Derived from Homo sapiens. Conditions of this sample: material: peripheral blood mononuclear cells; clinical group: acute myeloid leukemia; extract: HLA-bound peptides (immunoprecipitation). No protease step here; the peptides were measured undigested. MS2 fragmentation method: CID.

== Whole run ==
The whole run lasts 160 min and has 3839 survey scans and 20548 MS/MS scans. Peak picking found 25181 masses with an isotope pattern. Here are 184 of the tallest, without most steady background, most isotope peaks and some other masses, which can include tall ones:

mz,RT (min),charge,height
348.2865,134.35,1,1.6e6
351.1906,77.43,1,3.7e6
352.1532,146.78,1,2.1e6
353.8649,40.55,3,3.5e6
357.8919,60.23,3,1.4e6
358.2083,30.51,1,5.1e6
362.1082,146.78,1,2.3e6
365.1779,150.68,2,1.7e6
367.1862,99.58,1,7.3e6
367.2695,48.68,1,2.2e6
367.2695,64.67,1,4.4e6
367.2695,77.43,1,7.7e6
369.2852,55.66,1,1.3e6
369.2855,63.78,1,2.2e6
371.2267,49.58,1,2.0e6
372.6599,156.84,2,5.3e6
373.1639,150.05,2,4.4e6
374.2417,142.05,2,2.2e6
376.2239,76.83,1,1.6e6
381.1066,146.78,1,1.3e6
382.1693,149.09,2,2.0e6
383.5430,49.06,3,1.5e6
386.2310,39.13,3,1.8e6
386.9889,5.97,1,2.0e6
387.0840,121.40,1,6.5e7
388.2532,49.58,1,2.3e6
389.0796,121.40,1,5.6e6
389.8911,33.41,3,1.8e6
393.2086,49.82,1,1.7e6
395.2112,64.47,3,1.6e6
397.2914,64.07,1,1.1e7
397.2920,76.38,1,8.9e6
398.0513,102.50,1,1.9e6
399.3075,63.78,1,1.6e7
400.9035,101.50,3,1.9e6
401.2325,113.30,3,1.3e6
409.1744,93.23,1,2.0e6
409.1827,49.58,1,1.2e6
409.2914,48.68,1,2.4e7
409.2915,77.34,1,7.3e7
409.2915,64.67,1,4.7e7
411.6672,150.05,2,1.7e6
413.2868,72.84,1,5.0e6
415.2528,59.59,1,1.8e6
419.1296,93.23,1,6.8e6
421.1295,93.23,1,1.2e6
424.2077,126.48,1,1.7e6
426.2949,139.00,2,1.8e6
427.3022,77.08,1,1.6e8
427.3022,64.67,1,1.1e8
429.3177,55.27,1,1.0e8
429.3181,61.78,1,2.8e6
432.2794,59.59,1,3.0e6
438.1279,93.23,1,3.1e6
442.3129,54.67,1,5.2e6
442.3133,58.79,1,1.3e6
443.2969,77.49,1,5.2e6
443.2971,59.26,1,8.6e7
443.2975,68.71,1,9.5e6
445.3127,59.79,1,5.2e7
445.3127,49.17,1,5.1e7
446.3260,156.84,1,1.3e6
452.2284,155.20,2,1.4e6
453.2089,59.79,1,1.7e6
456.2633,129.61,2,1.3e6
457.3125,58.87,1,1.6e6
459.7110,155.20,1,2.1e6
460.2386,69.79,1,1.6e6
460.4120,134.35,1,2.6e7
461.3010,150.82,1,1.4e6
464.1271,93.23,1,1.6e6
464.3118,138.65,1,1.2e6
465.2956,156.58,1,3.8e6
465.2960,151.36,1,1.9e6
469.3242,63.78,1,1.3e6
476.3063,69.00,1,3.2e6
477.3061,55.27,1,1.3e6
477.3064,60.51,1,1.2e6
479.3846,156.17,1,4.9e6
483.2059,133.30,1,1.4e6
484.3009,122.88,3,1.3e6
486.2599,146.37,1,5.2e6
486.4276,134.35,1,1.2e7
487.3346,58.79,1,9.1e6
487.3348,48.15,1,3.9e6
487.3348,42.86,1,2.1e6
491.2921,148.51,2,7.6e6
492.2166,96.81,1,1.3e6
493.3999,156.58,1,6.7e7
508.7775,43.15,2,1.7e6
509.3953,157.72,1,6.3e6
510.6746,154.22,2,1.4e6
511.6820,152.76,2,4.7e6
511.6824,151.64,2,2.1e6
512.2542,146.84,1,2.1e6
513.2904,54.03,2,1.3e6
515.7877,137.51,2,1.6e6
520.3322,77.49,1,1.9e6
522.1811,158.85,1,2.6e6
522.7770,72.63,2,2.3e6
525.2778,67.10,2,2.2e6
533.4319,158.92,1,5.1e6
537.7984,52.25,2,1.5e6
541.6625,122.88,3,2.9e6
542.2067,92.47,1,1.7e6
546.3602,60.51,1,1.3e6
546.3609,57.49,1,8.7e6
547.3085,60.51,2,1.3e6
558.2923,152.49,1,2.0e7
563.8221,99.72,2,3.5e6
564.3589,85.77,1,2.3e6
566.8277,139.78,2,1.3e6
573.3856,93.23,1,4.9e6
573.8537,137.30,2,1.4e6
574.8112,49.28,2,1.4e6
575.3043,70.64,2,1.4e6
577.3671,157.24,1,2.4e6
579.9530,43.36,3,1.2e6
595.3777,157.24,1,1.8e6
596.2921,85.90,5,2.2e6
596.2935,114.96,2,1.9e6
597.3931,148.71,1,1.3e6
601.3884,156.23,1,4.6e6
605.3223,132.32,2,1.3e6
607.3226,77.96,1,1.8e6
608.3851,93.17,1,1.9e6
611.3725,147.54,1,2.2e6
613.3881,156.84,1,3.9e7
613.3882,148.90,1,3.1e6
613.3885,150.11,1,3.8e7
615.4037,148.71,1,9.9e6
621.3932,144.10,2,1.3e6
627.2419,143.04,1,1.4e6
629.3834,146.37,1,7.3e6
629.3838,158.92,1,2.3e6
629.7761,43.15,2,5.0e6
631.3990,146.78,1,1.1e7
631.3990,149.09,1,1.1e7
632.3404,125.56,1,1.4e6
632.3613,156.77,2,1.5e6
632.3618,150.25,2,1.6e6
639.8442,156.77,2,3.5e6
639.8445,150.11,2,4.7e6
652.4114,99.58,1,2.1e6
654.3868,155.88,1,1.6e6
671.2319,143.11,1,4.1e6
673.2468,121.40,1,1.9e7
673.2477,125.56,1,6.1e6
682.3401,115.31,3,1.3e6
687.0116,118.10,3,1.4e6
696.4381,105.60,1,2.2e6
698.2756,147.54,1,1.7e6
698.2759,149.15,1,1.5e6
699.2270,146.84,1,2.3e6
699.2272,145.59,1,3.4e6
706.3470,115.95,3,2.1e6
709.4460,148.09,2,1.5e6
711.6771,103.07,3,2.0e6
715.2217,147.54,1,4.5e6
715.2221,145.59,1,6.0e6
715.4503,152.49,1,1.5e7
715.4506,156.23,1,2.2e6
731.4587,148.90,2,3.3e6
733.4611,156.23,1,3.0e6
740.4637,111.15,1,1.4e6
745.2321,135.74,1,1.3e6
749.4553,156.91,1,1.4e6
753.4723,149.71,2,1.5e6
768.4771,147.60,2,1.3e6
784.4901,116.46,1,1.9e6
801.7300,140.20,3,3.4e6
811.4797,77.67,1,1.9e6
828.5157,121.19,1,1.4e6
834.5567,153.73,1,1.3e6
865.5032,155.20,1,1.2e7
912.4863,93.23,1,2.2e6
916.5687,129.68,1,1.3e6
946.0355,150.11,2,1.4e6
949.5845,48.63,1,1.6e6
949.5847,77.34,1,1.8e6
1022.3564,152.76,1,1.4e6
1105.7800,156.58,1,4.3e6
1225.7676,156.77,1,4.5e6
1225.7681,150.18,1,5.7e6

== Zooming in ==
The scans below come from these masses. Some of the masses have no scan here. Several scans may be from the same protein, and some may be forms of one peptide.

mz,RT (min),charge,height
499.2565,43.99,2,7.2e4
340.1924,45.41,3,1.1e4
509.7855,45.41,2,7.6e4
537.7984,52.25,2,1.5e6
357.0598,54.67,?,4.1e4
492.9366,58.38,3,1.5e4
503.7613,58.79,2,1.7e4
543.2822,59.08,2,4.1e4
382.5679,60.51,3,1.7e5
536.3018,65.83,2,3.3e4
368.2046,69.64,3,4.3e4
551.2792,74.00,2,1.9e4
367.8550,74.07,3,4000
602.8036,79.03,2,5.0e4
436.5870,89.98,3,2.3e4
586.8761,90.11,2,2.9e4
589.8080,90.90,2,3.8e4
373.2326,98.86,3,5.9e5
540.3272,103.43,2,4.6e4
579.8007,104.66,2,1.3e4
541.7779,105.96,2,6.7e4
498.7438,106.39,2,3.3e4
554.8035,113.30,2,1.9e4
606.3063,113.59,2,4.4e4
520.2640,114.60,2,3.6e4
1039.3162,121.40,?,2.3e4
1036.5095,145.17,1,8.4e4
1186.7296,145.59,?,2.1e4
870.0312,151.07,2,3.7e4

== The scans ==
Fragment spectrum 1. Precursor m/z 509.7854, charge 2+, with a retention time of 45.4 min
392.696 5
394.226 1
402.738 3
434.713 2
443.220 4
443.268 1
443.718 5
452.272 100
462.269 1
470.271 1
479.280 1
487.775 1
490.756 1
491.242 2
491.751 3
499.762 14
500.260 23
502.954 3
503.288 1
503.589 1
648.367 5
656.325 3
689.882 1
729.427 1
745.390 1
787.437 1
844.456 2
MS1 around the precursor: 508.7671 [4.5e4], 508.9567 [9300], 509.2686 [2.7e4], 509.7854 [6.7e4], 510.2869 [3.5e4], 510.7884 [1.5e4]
Shortlist: {"DVRSVTSVR": "firm, 99%"}
Protein: Ribosome biogenesis protein SLX9 homolog (SLX9, Q9NSI2)
Matched peaks: 462.269 y4; 648.367 y6; 402.738 y7++; 452.272 y8++; 745.390 b7; 844.456 b8; 787.437 y7-NH3; 394.226 y7-NH3++; 443.268 y8-H2O++

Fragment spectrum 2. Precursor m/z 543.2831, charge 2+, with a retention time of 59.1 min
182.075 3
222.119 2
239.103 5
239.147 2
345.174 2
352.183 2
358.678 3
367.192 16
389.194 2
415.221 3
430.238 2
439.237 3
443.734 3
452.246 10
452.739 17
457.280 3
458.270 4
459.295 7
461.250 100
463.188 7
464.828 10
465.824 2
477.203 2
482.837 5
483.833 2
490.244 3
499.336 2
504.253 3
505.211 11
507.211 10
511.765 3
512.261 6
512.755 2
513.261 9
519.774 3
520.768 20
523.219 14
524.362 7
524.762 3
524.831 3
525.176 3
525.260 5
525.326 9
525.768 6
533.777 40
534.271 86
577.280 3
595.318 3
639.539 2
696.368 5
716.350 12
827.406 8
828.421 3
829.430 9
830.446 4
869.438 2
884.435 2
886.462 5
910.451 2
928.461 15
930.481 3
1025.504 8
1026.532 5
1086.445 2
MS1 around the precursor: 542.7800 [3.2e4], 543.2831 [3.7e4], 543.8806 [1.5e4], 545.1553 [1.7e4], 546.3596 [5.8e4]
Shortlist: unassigned

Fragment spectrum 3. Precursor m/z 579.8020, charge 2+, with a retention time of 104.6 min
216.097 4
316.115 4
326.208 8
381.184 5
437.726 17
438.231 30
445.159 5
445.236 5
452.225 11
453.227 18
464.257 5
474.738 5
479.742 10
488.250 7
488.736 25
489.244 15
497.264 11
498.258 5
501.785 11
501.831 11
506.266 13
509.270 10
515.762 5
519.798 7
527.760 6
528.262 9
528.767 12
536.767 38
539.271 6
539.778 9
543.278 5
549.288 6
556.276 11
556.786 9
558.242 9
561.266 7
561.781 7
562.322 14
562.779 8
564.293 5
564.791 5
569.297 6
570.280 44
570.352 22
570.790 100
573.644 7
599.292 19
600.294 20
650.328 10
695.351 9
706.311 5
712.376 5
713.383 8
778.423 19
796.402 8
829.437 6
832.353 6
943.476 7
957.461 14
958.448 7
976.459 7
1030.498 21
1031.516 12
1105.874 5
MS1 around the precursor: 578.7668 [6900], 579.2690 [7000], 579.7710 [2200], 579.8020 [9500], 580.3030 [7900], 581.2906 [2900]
Shortlist: {"KSFTWKSQF": "firm, 99%"}
Protein: Zinc finger protein 585B (ZNF585B, Q52M93)
Matched peaks: 381.184 y3; 509.270 y4; 695.351 y5; 796.402 y6; 943.476 y7; 1030.498 y8; 515.762 y8++; 464.257 b4; 650.328 b5; 778.423 b6; 497.264 b8++; 488.250 b8-H2O++; 570.790 parent-H2O++

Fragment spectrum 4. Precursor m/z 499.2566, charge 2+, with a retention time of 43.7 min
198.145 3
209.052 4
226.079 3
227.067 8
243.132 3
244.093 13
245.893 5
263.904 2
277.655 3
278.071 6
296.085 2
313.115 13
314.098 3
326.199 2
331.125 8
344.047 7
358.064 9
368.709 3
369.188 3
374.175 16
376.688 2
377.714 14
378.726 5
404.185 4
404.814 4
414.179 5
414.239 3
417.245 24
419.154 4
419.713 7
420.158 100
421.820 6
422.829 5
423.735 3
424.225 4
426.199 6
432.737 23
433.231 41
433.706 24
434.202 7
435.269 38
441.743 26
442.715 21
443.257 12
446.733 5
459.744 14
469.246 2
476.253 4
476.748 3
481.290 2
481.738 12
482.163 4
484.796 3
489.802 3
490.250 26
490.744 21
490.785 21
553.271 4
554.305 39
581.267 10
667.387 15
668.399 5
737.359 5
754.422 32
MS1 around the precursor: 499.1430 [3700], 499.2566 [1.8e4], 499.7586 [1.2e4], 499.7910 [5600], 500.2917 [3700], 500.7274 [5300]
Shortlist: {"DQSLHREL": "firm, 99%"}
Protein: OTU domain-containing protein 1 (OTUD1, Q5VV17)
Matched peaks: 417.245 y3; 554.305 y4; 277.655 y4++; 667.387 y5; 754.422 y6; 377.714 y6++; 441.743 y7++; 244.093 b2; 331.125 b3; 581.267 b5; 369.188 b6++; 433.706 b7++; 243.132 y2-H2O; 368.709 y6-H2O++; 432.737 y7-H2O++; 433.231 y7-NH3++; 226.079 b2-H2O; 227.067 b2-NH3; 313.115 b3-H2O; 314.098 b3-NH3; 426.199 b4-H2O; 553.271 a5; 490.250 parent-H2O++; 490.744 parent-NH3++

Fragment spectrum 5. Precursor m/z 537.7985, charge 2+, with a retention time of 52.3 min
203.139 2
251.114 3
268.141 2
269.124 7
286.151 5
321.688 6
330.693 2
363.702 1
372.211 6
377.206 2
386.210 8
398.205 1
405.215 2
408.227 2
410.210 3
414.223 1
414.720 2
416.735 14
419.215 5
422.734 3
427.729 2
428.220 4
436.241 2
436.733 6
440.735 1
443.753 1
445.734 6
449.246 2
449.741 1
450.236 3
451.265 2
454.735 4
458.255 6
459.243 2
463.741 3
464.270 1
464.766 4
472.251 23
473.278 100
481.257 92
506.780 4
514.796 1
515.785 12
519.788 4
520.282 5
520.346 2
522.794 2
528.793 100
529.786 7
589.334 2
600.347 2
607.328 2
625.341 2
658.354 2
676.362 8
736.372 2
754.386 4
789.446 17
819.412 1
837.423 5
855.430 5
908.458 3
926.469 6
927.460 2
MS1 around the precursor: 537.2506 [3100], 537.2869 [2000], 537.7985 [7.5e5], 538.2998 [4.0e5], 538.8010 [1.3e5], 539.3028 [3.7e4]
Shortlist: {"ERLSRETAL": "firm, 99%"}
Protein: Signal transducer and activator of transcription 5A (STAT5A, P42229) (or a close relative)
Matched peaks: 203.139 y2; 589.334 y5; 676.362 y6; 789.446 y7; 473.278 y8++; 286.151 b2; 321.688 b5++; 386.210 b6++; 436.733 b7++; 472.251 b8++; 658.354 y6-H2O; 464.270 y8-H2O++; 464.766 y8-NH3++; 268.141 b2-H2O; 269.124 b2-NH3; 625.341 b5-NH3; 754.386 b6-NH3; 377.206 b6-H2O++; 855.430 b7-NH3; 427.729 b7-H2O++; 428.220 b7-NH3++; 926.469 b8-NH3; 463.741 b8-NH3++; 528.793 parent-H2O++

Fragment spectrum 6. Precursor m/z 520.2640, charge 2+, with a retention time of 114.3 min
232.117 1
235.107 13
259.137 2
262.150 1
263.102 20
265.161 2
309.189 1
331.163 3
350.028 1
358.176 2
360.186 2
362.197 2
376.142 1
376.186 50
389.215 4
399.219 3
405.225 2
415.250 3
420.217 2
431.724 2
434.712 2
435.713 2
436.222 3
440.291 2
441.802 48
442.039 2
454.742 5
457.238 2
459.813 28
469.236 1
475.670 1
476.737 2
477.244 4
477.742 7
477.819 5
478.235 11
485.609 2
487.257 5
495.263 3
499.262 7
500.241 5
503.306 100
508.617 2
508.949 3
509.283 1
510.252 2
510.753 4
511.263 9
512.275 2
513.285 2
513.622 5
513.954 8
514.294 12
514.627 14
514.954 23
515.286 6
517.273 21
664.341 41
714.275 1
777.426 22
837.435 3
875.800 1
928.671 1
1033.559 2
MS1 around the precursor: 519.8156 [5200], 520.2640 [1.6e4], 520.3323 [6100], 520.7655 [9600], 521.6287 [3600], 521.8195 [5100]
Shortlist: {"DFLFPASSR": "firm, 99%"}
Protein: Protein c-Fos (FOS, P01100)
Matched peaks: 262.150 y2; 420.217 y4; 517.273 y5; 259.137 y5++; 664.341 y6; 777.426 y7; 389.215 y7++; 263.102 b2; 376.186 b3; 499.262 y5-H2O; 500.241 y5-NH3; 358.176 b3-H2O; 235.107 a2; 511.263 parent-H2O++

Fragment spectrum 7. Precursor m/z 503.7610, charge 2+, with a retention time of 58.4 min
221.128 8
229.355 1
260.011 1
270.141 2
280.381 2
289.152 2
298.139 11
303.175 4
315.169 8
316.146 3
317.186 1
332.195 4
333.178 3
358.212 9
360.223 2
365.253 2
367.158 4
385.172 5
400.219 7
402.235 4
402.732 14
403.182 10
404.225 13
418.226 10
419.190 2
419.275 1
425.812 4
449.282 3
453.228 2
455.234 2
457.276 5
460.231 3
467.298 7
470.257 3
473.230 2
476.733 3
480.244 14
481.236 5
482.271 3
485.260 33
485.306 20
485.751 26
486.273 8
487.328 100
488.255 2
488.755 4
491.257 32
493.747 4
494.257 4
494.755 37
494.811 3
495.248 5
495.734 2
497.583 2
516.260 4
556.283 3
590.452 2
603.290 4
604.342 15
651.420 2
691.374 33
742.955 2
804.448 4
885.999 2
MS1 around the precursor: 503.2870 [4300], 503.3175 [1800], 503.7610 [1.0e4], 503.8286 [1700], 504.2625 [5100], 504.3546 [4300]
Shortlist: {"DSLSLSTQR": "firm, 98%"}
Protein: SLAM family member 6 (SLAMF6, Q96DU3)
Matched peaks: 303.175 y2; 404.225 y3; 491.257 y4; 604.342 y5; 691.374 y6; 804.448 y7; 402.732 y7++; 316.146 b3; 403.182 b4; 516.260 b5; 603.290 b6; 298.139 b3-H2O; 385.172 b4-H2O; 494.755 parent-H2O++; 495.248 parent-NH3++

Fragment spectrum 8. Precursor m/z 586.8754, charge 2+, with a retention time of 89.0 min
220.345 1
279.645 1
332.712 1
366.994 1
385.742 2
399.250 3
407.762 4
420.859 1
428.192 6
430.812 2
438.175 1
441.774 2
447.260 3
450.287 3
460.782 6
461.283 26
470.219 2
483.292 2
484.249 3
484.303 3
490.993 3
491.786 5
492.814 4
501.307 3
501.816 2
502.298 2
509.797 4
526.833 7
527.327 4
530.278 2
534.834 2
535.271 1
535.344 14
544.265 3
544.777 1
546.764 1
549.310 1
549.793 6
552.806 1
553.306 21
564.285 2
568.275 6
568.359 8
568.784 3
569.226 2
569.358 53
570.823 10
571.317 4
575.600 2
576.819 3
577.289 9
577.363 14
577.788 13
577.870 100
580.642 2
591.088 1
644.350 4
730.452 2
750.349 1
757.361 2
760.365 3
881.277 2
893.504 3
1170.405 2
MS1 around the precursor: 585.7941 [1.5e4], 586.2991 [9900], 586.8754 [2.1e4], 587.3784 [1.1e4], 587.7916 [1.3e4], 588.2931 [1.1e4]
Shortlist: unknown

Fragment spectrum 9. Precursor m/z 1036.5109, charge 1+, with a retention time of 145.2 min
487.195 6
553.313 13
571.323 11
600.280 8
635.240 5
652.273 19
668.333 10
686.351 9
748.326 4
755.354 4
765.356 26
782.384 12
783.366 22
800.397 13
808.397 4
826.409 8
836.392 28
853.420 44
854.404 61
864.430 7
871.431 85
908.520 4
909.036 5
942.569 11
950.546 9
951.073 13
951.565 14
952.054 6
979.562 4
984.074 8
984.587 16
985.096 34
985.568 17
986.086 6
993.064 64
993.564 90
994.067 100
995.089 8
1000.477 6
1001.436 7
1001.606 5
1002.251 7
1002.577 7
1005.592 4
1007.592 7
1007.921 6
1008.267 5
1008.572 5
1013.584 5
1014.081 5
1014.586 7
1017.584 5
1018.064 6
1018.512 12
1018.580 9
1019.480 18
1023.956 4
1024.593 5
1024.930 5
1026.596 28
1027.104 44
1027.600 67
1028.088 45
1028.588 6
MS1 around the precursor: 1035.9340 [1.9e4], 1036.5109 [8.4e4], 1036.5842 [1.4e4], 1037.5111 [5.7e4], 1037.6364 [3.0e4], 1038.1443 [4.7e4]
Shortlist: {"ATVLWDNAF": "firm, 99%"}
Protein: Signal transducer and activator of transcription 5A (STAT5A, P42229) (or a close relative)
Matched peaks: 652.273 y5; 765.356 y6; 864.430 y7; 571.323 b5; 686.351 b6; 800.397 b7; 871.431 b8; 748.326 y6-NH3; 553.313 b5-H2O; 782.384 b7-H2O; 783.366 b7-NH3; 853.420 b8-H2O; 854.404 b8-NH3; 1019.480 parent-NH3; 487.195 int WDNA

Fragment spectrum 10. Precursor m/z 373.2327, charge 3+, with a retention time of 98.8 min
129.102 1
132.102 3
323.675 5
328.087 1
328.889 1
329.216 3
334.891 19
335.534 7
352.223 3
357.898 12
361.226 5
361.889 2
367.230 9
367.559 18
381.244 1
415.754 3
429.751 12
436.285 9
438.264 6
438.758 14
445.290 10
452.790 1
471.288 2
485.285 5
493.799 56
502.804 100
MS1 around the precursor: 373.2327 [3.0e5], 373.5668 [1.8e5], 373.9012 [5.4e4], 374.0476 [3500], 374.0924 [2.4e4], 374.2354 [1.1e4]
Shortlist: {"DRFARVLKI": "fair, 80%"}
Protein: tRNA N6-adenosine threonylcarbamoyltransferase (OSGEP, Q9NPF4), if the peptide is right
Matched peaks: 132.102 y1; 334.891 y8+++; 323.675 b5++; 429.751 b7++; 493.799 b8++; 485.285 b8-NH3++; 367.230 parent-H2O+++; 367.559 parent-NH3+++

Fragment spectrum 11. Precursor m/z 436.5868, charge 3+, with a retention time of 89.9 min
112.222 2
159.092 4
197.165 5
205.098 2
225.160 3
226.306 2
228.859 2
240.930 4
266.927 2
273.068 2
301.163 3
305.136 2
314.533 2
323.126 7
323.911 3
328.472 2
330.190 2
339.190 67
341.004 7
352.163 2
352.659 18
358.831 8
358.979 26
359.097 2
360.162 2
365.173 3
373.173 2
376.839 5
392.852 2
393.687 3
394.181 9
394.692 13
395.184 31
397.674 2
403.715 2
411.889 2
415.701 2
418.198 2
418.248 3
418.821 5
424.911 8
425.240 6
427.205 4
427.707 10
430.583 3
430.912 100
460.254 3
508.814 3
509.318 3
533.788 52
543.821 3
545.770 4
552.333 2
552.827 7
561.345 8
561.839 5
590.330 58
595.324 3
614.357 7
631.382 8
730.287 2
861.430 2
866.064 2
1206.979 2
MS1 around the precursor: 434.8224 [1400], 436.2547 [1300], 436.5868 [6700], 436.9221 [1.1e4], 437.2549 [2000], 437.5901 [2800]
Shortlist: {"KIFLETRKSW": "firm, 99%"}
Protein: GPI-anchor transamidase component PIGS (PIGS, Q96S52)
Matched peaks: 205.098 y1; 339.190 y5++; 403.715 y6++; 460.254 y7++; 533.788 y8++; 590.330 y9++; 631.382 b5; 508.814 b8++; 552.333 b9++; 225.160 b2-NH3; 614.357 b5-NH3; 543.821 b9-NH3++; 430.583 parent-H2O+++; 430.912 parent-NH3+++; 159.092 imm(W); 509.318 b8++ 13C

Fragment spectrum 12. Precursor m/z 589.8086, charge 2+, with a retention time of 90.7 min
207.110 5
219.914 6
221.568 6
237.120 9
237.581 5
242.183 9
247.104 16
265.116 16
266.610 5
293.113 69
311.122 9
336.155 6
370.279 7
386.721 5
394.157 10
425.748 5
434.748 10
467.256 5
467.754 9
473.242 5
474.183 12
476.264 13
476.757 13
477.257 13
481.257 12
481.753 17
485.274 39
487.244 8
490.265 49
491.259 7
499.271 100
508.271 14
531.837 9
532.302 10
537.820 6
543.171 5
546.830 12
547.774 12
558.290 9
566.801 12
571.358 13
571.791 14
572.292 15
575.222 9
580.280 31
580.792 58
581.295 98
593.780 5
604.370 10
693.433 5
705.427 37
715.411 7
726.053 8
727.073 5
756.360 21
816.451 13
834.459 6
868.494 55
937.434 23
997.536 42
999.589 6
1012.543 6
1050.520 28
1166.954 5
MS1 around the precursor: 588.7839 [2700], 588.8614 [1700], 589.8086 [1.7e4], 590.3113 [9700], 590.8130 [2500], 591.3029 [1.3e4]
Shortlist: {"KLKSFTYEY": "firm, 99%"}
Protein: Ankyrin repeat domain-containing protein 11 (ANKRD11, Q6UB99)
Matched peaks: 311.122 y2; 474.183 y3; 937.434 y7; 1050.520 y8; 242.183 b2; 370.279 b3; 604.370 b5; 705.427 b6; 868.494 b7; 434.748 b7++; 997.536 b8; 499.271 b8++; 293.113 y2-H2O; 425.748 b7-H2O++; 490.265 b8-H2O++; 580.792 parent-H2O++; 581.295 parent-NH3++; 237.120 int TY-CO; 265.116 int TY; 336.155 int SFT; 394.157 int TYE

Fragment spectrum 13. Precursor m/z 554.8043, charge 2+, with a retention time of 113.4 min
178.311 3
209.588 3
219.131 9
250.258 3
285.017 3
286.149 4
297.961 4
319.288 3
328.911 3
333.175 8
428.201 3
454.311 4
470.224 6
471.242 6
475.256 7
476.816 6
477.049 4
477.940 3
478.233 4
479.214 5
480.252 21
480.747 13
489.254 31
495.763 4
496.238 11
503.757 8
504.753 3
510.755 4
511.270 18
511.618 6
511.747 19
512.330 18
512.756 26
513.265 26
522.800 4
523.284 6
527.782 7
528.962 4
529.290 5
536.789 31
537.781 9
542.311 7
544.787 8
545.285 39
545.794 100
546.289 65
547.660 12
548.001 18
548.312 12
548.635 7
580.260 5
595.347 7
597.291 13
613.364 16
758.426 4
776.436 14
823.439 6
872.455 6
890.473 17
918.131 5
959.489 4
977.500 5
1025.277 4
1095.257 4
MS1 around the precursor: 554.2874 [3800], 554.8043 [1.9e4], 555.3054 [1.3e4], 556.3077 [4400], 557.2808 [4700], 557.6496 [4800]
Shortlist: {"ERLLTYNSL": "firm, 99%"}
Protein: Helicase MOV-10 (MOV10, Q9HCE1)
Matched peaks: 219.131 y2; 333.175 y3; 496.238 y4; 597.291 y5; 286.149 b2; 613.364 b5; 890.473 b7; 977.500 b8; 489.254 b8++; 478.233 y4-H2O; 479.214 y4-NH3; 580.260 y5-NH3; 595.347 b5-H2O; 872.455 b7-H2O; 959.489 b8-H2O; 480.252 b8-H2O++; 545.794 parent-H2O++; 546.289 parent-NH3++

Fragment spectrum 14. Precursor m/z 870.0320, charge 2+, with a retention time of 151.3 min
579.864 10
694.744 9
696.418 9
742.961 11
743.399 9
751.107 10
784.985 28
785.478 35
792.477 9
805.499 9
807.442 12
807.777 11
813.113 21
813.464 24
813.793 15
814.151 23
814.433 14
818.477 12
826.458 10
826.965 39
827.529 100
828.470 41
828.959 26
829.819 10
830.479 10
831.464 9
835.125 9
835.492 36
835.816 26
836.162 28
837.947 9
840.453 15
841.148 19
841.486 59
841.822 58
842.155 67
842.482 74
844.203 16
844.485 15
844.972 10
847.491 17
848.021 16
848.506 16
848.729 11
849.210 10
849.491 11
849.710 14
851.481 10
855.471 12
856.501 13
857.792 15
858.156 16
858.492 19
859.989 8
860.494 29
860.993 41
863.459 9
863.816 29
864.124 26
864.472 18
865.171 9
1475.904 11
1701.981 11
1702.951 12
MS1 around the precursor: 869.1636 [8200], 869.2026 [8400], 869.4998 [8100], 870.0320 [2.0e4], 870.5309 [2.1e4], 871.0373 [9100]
Shortlist: none found

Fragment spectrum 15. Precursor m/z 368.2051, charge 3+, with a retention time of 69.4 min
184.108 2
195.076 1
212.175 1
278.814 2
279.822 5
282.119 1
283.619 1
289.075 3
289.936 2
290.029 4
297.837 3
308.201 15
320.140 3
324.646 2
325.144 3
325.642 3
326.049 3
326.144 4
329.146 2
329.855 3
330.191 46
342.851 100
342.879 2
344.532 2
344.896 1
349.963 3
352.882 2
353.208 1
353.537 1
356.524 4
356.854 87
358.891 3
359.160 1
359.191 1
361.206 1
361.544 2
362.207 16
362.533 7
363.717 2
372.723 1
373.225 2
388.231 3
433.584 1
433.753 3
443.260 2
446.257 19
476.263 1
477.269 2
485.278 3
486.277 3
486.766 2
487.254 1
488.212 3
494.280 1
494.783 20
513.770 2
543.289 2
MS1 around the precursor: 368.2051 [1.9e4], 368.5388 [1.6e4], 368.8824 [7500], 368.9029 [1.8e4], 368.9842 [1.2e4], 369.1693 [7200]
Shortlist: {"NPFEVKVNR": "firm, 99%"}
Protein: Nucleolar protein 14 (NOP14, P78316)
Matched peaks: 388.231 y3; 308.201 y5++; 372.723 y6++; 446.257 y7++; 494.783 y8++; 330.191 y8+++; 488.212 b4; 363.717 y6-H2O++; 195.076 b2-NH3; 184.108 a2; 362.533 parent-NH3+++

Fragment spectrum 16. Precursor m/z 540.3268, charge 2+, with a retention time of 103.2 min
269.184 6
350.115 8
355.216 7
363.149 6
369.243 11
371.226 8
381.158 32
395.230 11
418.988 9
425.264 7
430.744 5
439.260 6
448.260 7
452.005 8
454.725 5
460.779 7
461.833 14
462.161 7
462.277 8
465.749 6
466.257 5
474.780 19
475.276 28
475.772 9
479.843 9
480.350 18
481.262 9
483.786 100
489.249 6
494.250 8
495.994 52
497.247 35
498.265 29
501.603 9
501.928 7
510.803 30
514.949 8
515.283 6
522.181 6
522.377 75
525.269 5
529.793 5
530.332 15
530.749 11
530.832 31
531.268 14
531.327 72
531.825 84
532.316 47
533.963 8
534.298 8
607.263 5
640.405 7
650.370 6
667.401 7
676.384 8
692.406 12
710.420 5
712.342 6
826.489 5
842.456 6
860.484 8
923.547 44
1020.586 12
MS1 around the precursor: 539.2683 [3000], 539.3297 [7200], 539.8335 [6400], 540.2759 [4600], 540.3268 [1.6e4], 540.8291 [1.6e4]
Shortlist: {"RPWLRPAAL": "firm, 99%"}
Protein: Progestin and adipoQ receptor family member 4 (PAQR4, Q8N4S7)
Matched peaks: 371.226 y4; 640.405 y6; 826.489 y7; 923.547 y8; 462.277 y8++; 355.216 b5++; 439.260 b7++; 474.780 b8++; 692.406 b5-NH3; 395.230 b6-NH3++; 860.484 b7-NH3; 430.744 b7-NH3++; 531.327 parent-H2O++; 531.825 parent-H2O++ 13C

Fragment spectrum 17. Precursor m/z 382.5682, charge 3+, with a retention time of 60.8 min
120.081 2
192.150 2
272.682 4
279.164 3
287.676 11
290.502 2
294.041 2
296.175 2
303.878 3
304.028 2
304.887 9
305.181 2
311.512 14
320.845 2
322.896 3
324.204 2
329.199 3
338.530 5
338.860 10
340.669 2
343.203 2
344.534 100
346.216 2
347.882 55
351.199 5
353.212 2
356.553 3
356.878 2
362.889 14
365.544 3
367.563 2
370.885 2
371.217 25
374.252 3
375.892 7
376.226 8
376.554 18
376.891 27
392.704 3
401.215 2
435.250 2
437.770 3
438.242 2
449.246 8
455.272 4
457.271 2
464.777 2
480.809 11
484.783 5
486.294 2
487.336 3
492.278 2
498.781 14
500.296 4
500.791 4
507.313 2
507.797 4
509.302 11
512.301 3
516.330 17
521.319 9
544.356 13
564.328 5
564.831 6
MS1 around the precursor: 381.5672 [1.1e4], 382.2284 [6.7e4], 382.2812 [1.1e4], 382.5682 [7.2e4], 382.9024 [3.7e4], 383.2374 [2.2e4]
Shortlist: {"NARLFGIRAK": "firm, 99%"}
Protein: Large ribosomal subunit protein eL13 (RPL13, P26373)
Matched peaks: 374.252 y3; 487.336 y4; 544.356 y5; 272.682 y5++; 346.216 y6++; 480.809 y8++; 516.330 y9++; 455.272 b4; 464.777 b8++; 500.296 b9++; 438.242 b4-NH3; 376.891 parent-NH3+++; 120.081 imm(F)

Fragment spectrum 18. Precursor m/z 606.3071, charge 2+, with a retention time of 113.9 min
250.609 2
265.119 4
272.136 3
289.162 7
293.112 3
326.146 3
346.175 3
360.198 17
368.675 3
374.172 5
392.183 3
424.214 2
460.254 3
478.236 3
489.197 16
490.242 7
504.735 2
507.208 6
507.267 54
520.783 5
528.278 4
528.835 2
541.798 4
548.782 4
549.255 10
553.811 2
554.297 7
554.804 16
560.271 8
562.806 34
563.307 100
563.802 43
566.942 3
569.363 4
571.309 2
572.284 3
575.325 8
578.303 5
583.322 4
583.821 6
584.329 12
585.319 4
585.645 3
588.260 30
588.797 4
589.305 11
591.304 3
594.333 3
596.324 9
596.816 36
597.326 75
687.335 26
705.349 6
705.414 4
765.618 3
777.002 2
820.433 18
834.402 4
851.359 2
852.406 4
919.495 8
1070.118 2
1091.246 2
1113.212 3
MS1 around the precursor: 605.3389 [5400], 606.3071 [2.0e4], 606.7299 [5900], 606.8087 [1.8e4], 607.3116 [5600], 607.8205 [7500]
Shortlist: {"EYVDVVFANR": "firm, 99%"}
Protein: Voltage-gated potassium channel subunit beta-2 (KCNAB2, Q13303) (or a close relative)
Matched peaks: 289.162 y2; 360.198 y3; 507.267 y4; 705.414 y6; 820.433 y7; 919.495 y8; 460.254 y8++; 293.112 b2; 392.183 b3; 507.208 b4; 705.349 b6; 852.406 b7; 272.136 y2-NH3; 490.242 y4-NH3; 589.305 y5-NH3; 374.172 b3-H2O; 489.197 b4-H2O; 588.260 b5-H2O; 687.335 b6-H2O; 834.402 b7-H2O; 265.119 a2

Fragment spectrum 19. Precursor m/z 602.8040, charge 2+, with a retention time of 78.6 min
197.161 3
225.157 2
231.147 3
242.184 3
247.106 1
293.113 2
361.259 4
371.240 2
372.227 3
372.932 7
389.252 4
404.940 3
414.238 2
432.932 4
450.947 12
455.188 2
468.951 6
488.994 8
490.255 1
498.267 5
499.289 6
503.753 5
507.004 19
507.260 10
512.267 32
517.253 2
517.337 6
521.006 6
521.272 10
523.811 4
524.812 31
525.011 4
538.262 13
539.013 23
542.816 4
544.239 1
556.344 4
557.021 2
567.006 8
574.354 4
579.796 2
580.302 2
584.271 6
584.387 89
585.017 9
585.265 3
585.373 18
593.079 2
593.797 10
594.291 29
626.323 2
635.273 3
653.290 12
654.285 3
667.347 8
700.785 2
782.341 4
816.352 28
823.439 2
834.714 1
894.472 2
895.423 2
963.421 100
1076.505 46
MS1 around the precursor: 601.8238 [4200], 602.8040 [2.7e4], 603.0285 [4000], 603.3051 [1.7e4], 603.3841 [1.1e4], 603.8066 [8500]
Shortlist: {"KIFYDRAEY": "firm, 99%"}
Protein: Helicase MOV-10 (MOV10, Q9HCE1)
Matched peaks: 538.262 y4; 653.290 y5; 816.352 y6; 963.421 y7; 1076.505 y8; 242.184 b2; 389.252 b3; 667.347 b5; 823.439 b6; 512.267 b8++; 293.113 y2-H2O; 635.273 y5-H2O; 225.157 b2-NH3; 371.240 b3-H2O; 372.227 b3-NH3; 503.753 b8-NH3++; 361.259 a3; 593.797 parent-H2O++; 594.291 parent-NH3++

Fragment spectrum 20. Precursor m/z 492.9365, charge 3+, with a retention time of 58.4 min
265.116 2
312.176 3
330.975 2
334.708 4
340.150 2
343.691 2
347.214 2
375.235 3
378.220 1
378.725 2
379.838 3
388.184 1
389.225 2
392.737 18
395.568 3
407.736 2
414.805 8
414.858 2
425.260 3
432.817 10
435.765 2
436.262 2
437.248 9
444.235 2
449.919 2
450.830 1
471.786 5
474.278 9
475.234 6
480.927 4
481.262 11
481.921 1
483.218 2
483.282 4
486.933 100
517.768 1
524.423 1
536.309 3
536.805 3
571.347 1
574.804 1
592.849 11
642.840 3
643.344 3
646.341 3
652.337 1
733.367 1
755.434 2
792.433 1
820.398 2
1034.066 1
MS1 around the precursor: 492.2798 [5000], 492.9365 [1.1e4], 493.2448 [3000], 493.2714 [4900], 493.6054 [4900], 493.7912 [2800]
Shortlist: {"EYLEKKNFIHR": "firm, 99%"}
Protein: Tyrosine-protein kinase ABL1 (ABL1, P00519) (or a close relative)
Matched peaks: 312.176 y2; 425.260 y3; 343.691 y5++; 407.736 y6++; 471.786 y7++; 536.309 y8++; 592.849 y9++; 395.568 y9+++; 449.919 y10+++; 388.184 b3-H2O; 444.235 b7-H2O++; 517.768 b8-H2O++; 574.804 b9-NH3++; 642.840 b10-H2O++; 643.344 b10-NH3++; 265.116 a2; 486.933 parent-H2O+++

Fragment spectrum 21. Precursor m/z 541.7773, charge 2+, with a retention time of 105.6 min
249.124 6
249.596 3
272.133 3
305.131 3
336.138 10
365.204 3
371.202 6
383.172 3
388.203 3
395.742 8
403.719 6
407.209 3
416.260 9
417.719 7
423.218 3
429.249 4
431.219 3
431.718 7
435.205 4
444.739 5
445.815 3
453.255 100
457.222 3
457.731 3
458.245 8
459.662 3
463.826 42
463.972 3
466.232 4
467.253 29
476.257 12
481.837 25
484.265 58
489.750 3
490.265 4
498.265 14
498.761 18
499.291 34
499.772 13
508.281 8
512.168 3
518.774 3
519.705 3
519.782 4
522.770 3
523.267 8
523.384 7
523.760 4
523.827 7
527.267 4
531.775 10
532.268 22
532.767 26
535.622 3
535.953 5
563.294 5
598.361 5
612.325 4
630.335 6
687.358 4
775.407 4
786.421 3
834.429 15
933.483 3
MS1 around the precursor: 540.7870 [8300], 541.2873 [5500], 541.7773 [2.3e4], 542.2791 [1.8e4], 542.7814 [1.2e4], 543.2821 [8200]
Shortlist: {"DRVKMGFVM": "firm, 99%"}
Protein: Reactive oxygen species modulator 1 (ROMO1, P60602)
Matched peaks: 249.124 y2; 484.265 y8++; 272.133 b2; 371.202 b3; 499.291 b4; 630.335 b5; 687.358 b6; 834.429 b7; 417.719 b7++; 933.483 b8; 467.253 b8++; 435.205 y4-H2O; 612.325 b5-H2O; 458.245 b8-H2O++; 532.767 parent-H2O++; 336.138 int MGF

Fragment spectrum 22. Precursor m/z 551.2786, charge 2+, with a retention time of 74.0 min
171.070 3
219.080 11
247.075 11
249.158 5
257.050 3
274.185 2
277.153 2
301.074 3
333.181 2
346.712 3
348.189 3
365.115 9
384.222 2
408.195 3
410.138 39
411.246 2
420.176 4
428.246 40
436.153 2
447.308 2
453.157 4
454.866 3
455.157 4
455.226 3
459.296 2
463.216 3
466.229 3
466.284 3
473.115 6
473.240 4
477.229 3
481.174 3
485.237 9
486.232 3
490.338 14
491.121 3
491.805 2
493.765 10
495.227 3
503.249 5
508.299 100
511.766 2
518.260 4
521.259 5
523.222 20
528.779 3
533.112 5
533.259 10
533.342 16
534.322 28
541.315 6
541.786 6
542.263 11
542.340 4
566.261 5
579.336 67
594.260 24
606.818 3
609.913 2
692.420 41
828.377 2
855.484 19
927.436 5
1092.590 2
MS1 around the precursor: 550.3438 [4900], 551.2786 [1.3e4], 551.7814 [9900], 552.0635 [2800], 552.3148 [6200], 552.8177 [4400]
Shortlist: {"DMYLAPHVR": "firm, 99%"}
Protein: COP9 signalosome complex subunit 1 (GPS1, Q13098)
Matched peaks: 274.185 y2; 411.246 y3; 508.299 y4; 579.336 y5; 692.420 y6; 346.712 y6++; 855.484 y7; 428.246 y7++; 493.765 y8++; 247.075 b2; 410.138 b3; 523.222 b4; 594.260 b5; 828.377 b7; 927.436 b8; 219.080 a2; 495.227 a4; 566.261 a5; 249.158 int YL-CO; 277.153 int YL; 348.189 int YLA; 408.195 int MYL

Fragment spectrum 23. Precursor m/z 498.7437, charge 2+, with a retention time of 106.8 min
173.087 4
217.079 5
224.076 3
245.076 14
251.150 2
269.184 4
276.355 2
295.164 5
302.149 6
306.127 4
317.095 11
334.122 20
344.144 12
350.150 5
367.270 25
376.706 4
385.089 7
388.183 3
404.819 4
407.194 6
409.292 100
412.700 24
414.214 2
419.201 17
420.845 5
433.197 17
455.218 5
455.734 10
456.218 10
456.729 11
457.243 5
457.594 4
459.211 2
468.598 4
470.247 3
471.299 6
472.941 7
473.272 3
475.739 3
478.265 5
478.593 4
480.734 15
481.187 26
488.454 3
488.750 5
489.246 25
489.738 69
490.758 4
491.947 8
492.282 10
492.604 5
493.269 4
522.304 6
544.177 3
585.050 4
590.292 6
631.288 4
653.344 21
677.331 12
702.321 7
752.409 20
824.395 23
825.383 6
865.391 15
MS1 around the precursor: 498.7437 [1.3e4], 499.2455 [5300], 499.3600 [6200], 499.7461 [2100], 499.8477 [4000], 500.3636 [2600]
Shortlist: {"DEVMRAYL": "firm, 99%"}
Protein: Actin-related protein 2/3 complex subunit 3 (ARPC3, O15145)
Matched peaks: 295.164 y2; 522.304 y4; 653.344 y5; 752.409 y6; 376.706 y6++; 245.076 b2; 344.144 b3; 631.288 b5; 702.321 b6; 865.391 b7; 433.197 b7++; 217.079 a2; 489.738 parent-H2O++

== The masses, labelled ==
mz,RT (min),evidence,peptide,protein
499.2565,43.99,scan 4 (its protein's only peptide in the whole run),DQSLHREL,OTUD1 (rests on one peptide)
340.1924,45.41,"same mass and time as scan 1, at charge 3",DVRSVTSVR,SLX9
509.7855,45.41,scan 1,DVRSVTSVR,SLX9
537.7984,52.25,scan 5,ERLSRETAL,STAT5A (or a close relative)
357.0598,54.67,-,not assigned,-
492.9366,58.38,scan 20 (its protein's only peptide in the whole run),EYLEKKNFIHR,ABL1 (or a close relative) (rests on one peptide)
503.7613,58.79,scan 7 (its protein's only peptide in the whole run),DSLSLSTQR,SLAMF6 (rests on one peptide)
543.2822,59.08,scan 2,not assigned,-
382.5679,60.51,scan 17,NARLFGIRAK,RPL13
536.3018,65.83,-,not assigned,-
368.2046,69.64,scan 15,NPFEVKVNR,NOP14
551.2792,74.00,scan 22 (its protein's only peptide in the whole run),DMYLAPHVR,GPS1 (rests on one peptide)
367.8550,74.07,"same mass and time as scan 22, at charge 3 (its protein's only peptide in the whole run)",DMYLAPHVR,GPS1 (rests on one peptide)
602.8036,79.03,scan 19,KIFYDRAEY,MOV10
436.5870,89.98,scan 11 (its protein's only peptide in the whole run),KIFLETRKSW,PIGS (rests on one peptide)
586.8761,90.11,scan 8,not assigned,-
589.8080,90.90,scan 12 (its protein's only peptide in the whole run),KLKSFTYEY,ANKRD11 (rests on one peptide)
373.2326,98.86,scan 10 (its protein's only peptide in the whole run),DRFARVLKI (uncertain),"OSGEP, if the peptide is right (rests on one peptide)"
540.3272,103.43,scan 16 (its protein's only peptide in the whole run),RPWLRPAAL,PAQR4 (rests on one peptide)
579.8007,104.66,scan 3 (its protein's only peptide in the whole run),KSFTWKSQF,ZNF585B (rests on one peptide)
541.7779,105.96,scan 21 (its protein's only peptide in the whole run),DRVKMGFVM,ROMO1 (rests on one peptide)
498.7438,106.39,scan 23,DEVMRAYL,ARPC3
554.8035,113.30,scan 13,ERLLTYNSL,MOV10
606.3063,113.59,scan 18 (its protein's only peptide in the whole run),EYVDVVFANR,KCNAB2 (or a close relative) (rests on one peptide)
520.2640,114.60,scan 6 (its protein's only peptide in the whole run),DFLFPASSR,FOS (rests on one peptide)
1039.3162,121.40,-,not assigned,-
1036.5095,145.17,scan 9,ATVLWDNAF,STAT5A (or a close relative)
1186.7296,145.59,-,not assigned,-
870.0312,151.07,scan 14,not assigned,-

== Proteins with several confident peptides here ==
- Scans 5 and 9: 2 peptides of Signal transducer and activator of transcription 5A (STAT5A, P42229). These scans cover residues 196-204 and 480-488 of its 794 residues. Each could also come from a close relative.
- Scans 13 and 19: 2 peptides of Helicase MOV-10 (MOV10, Q9HCE1). These scans cover residues 109-117 and 704-712 of its 1003 residues.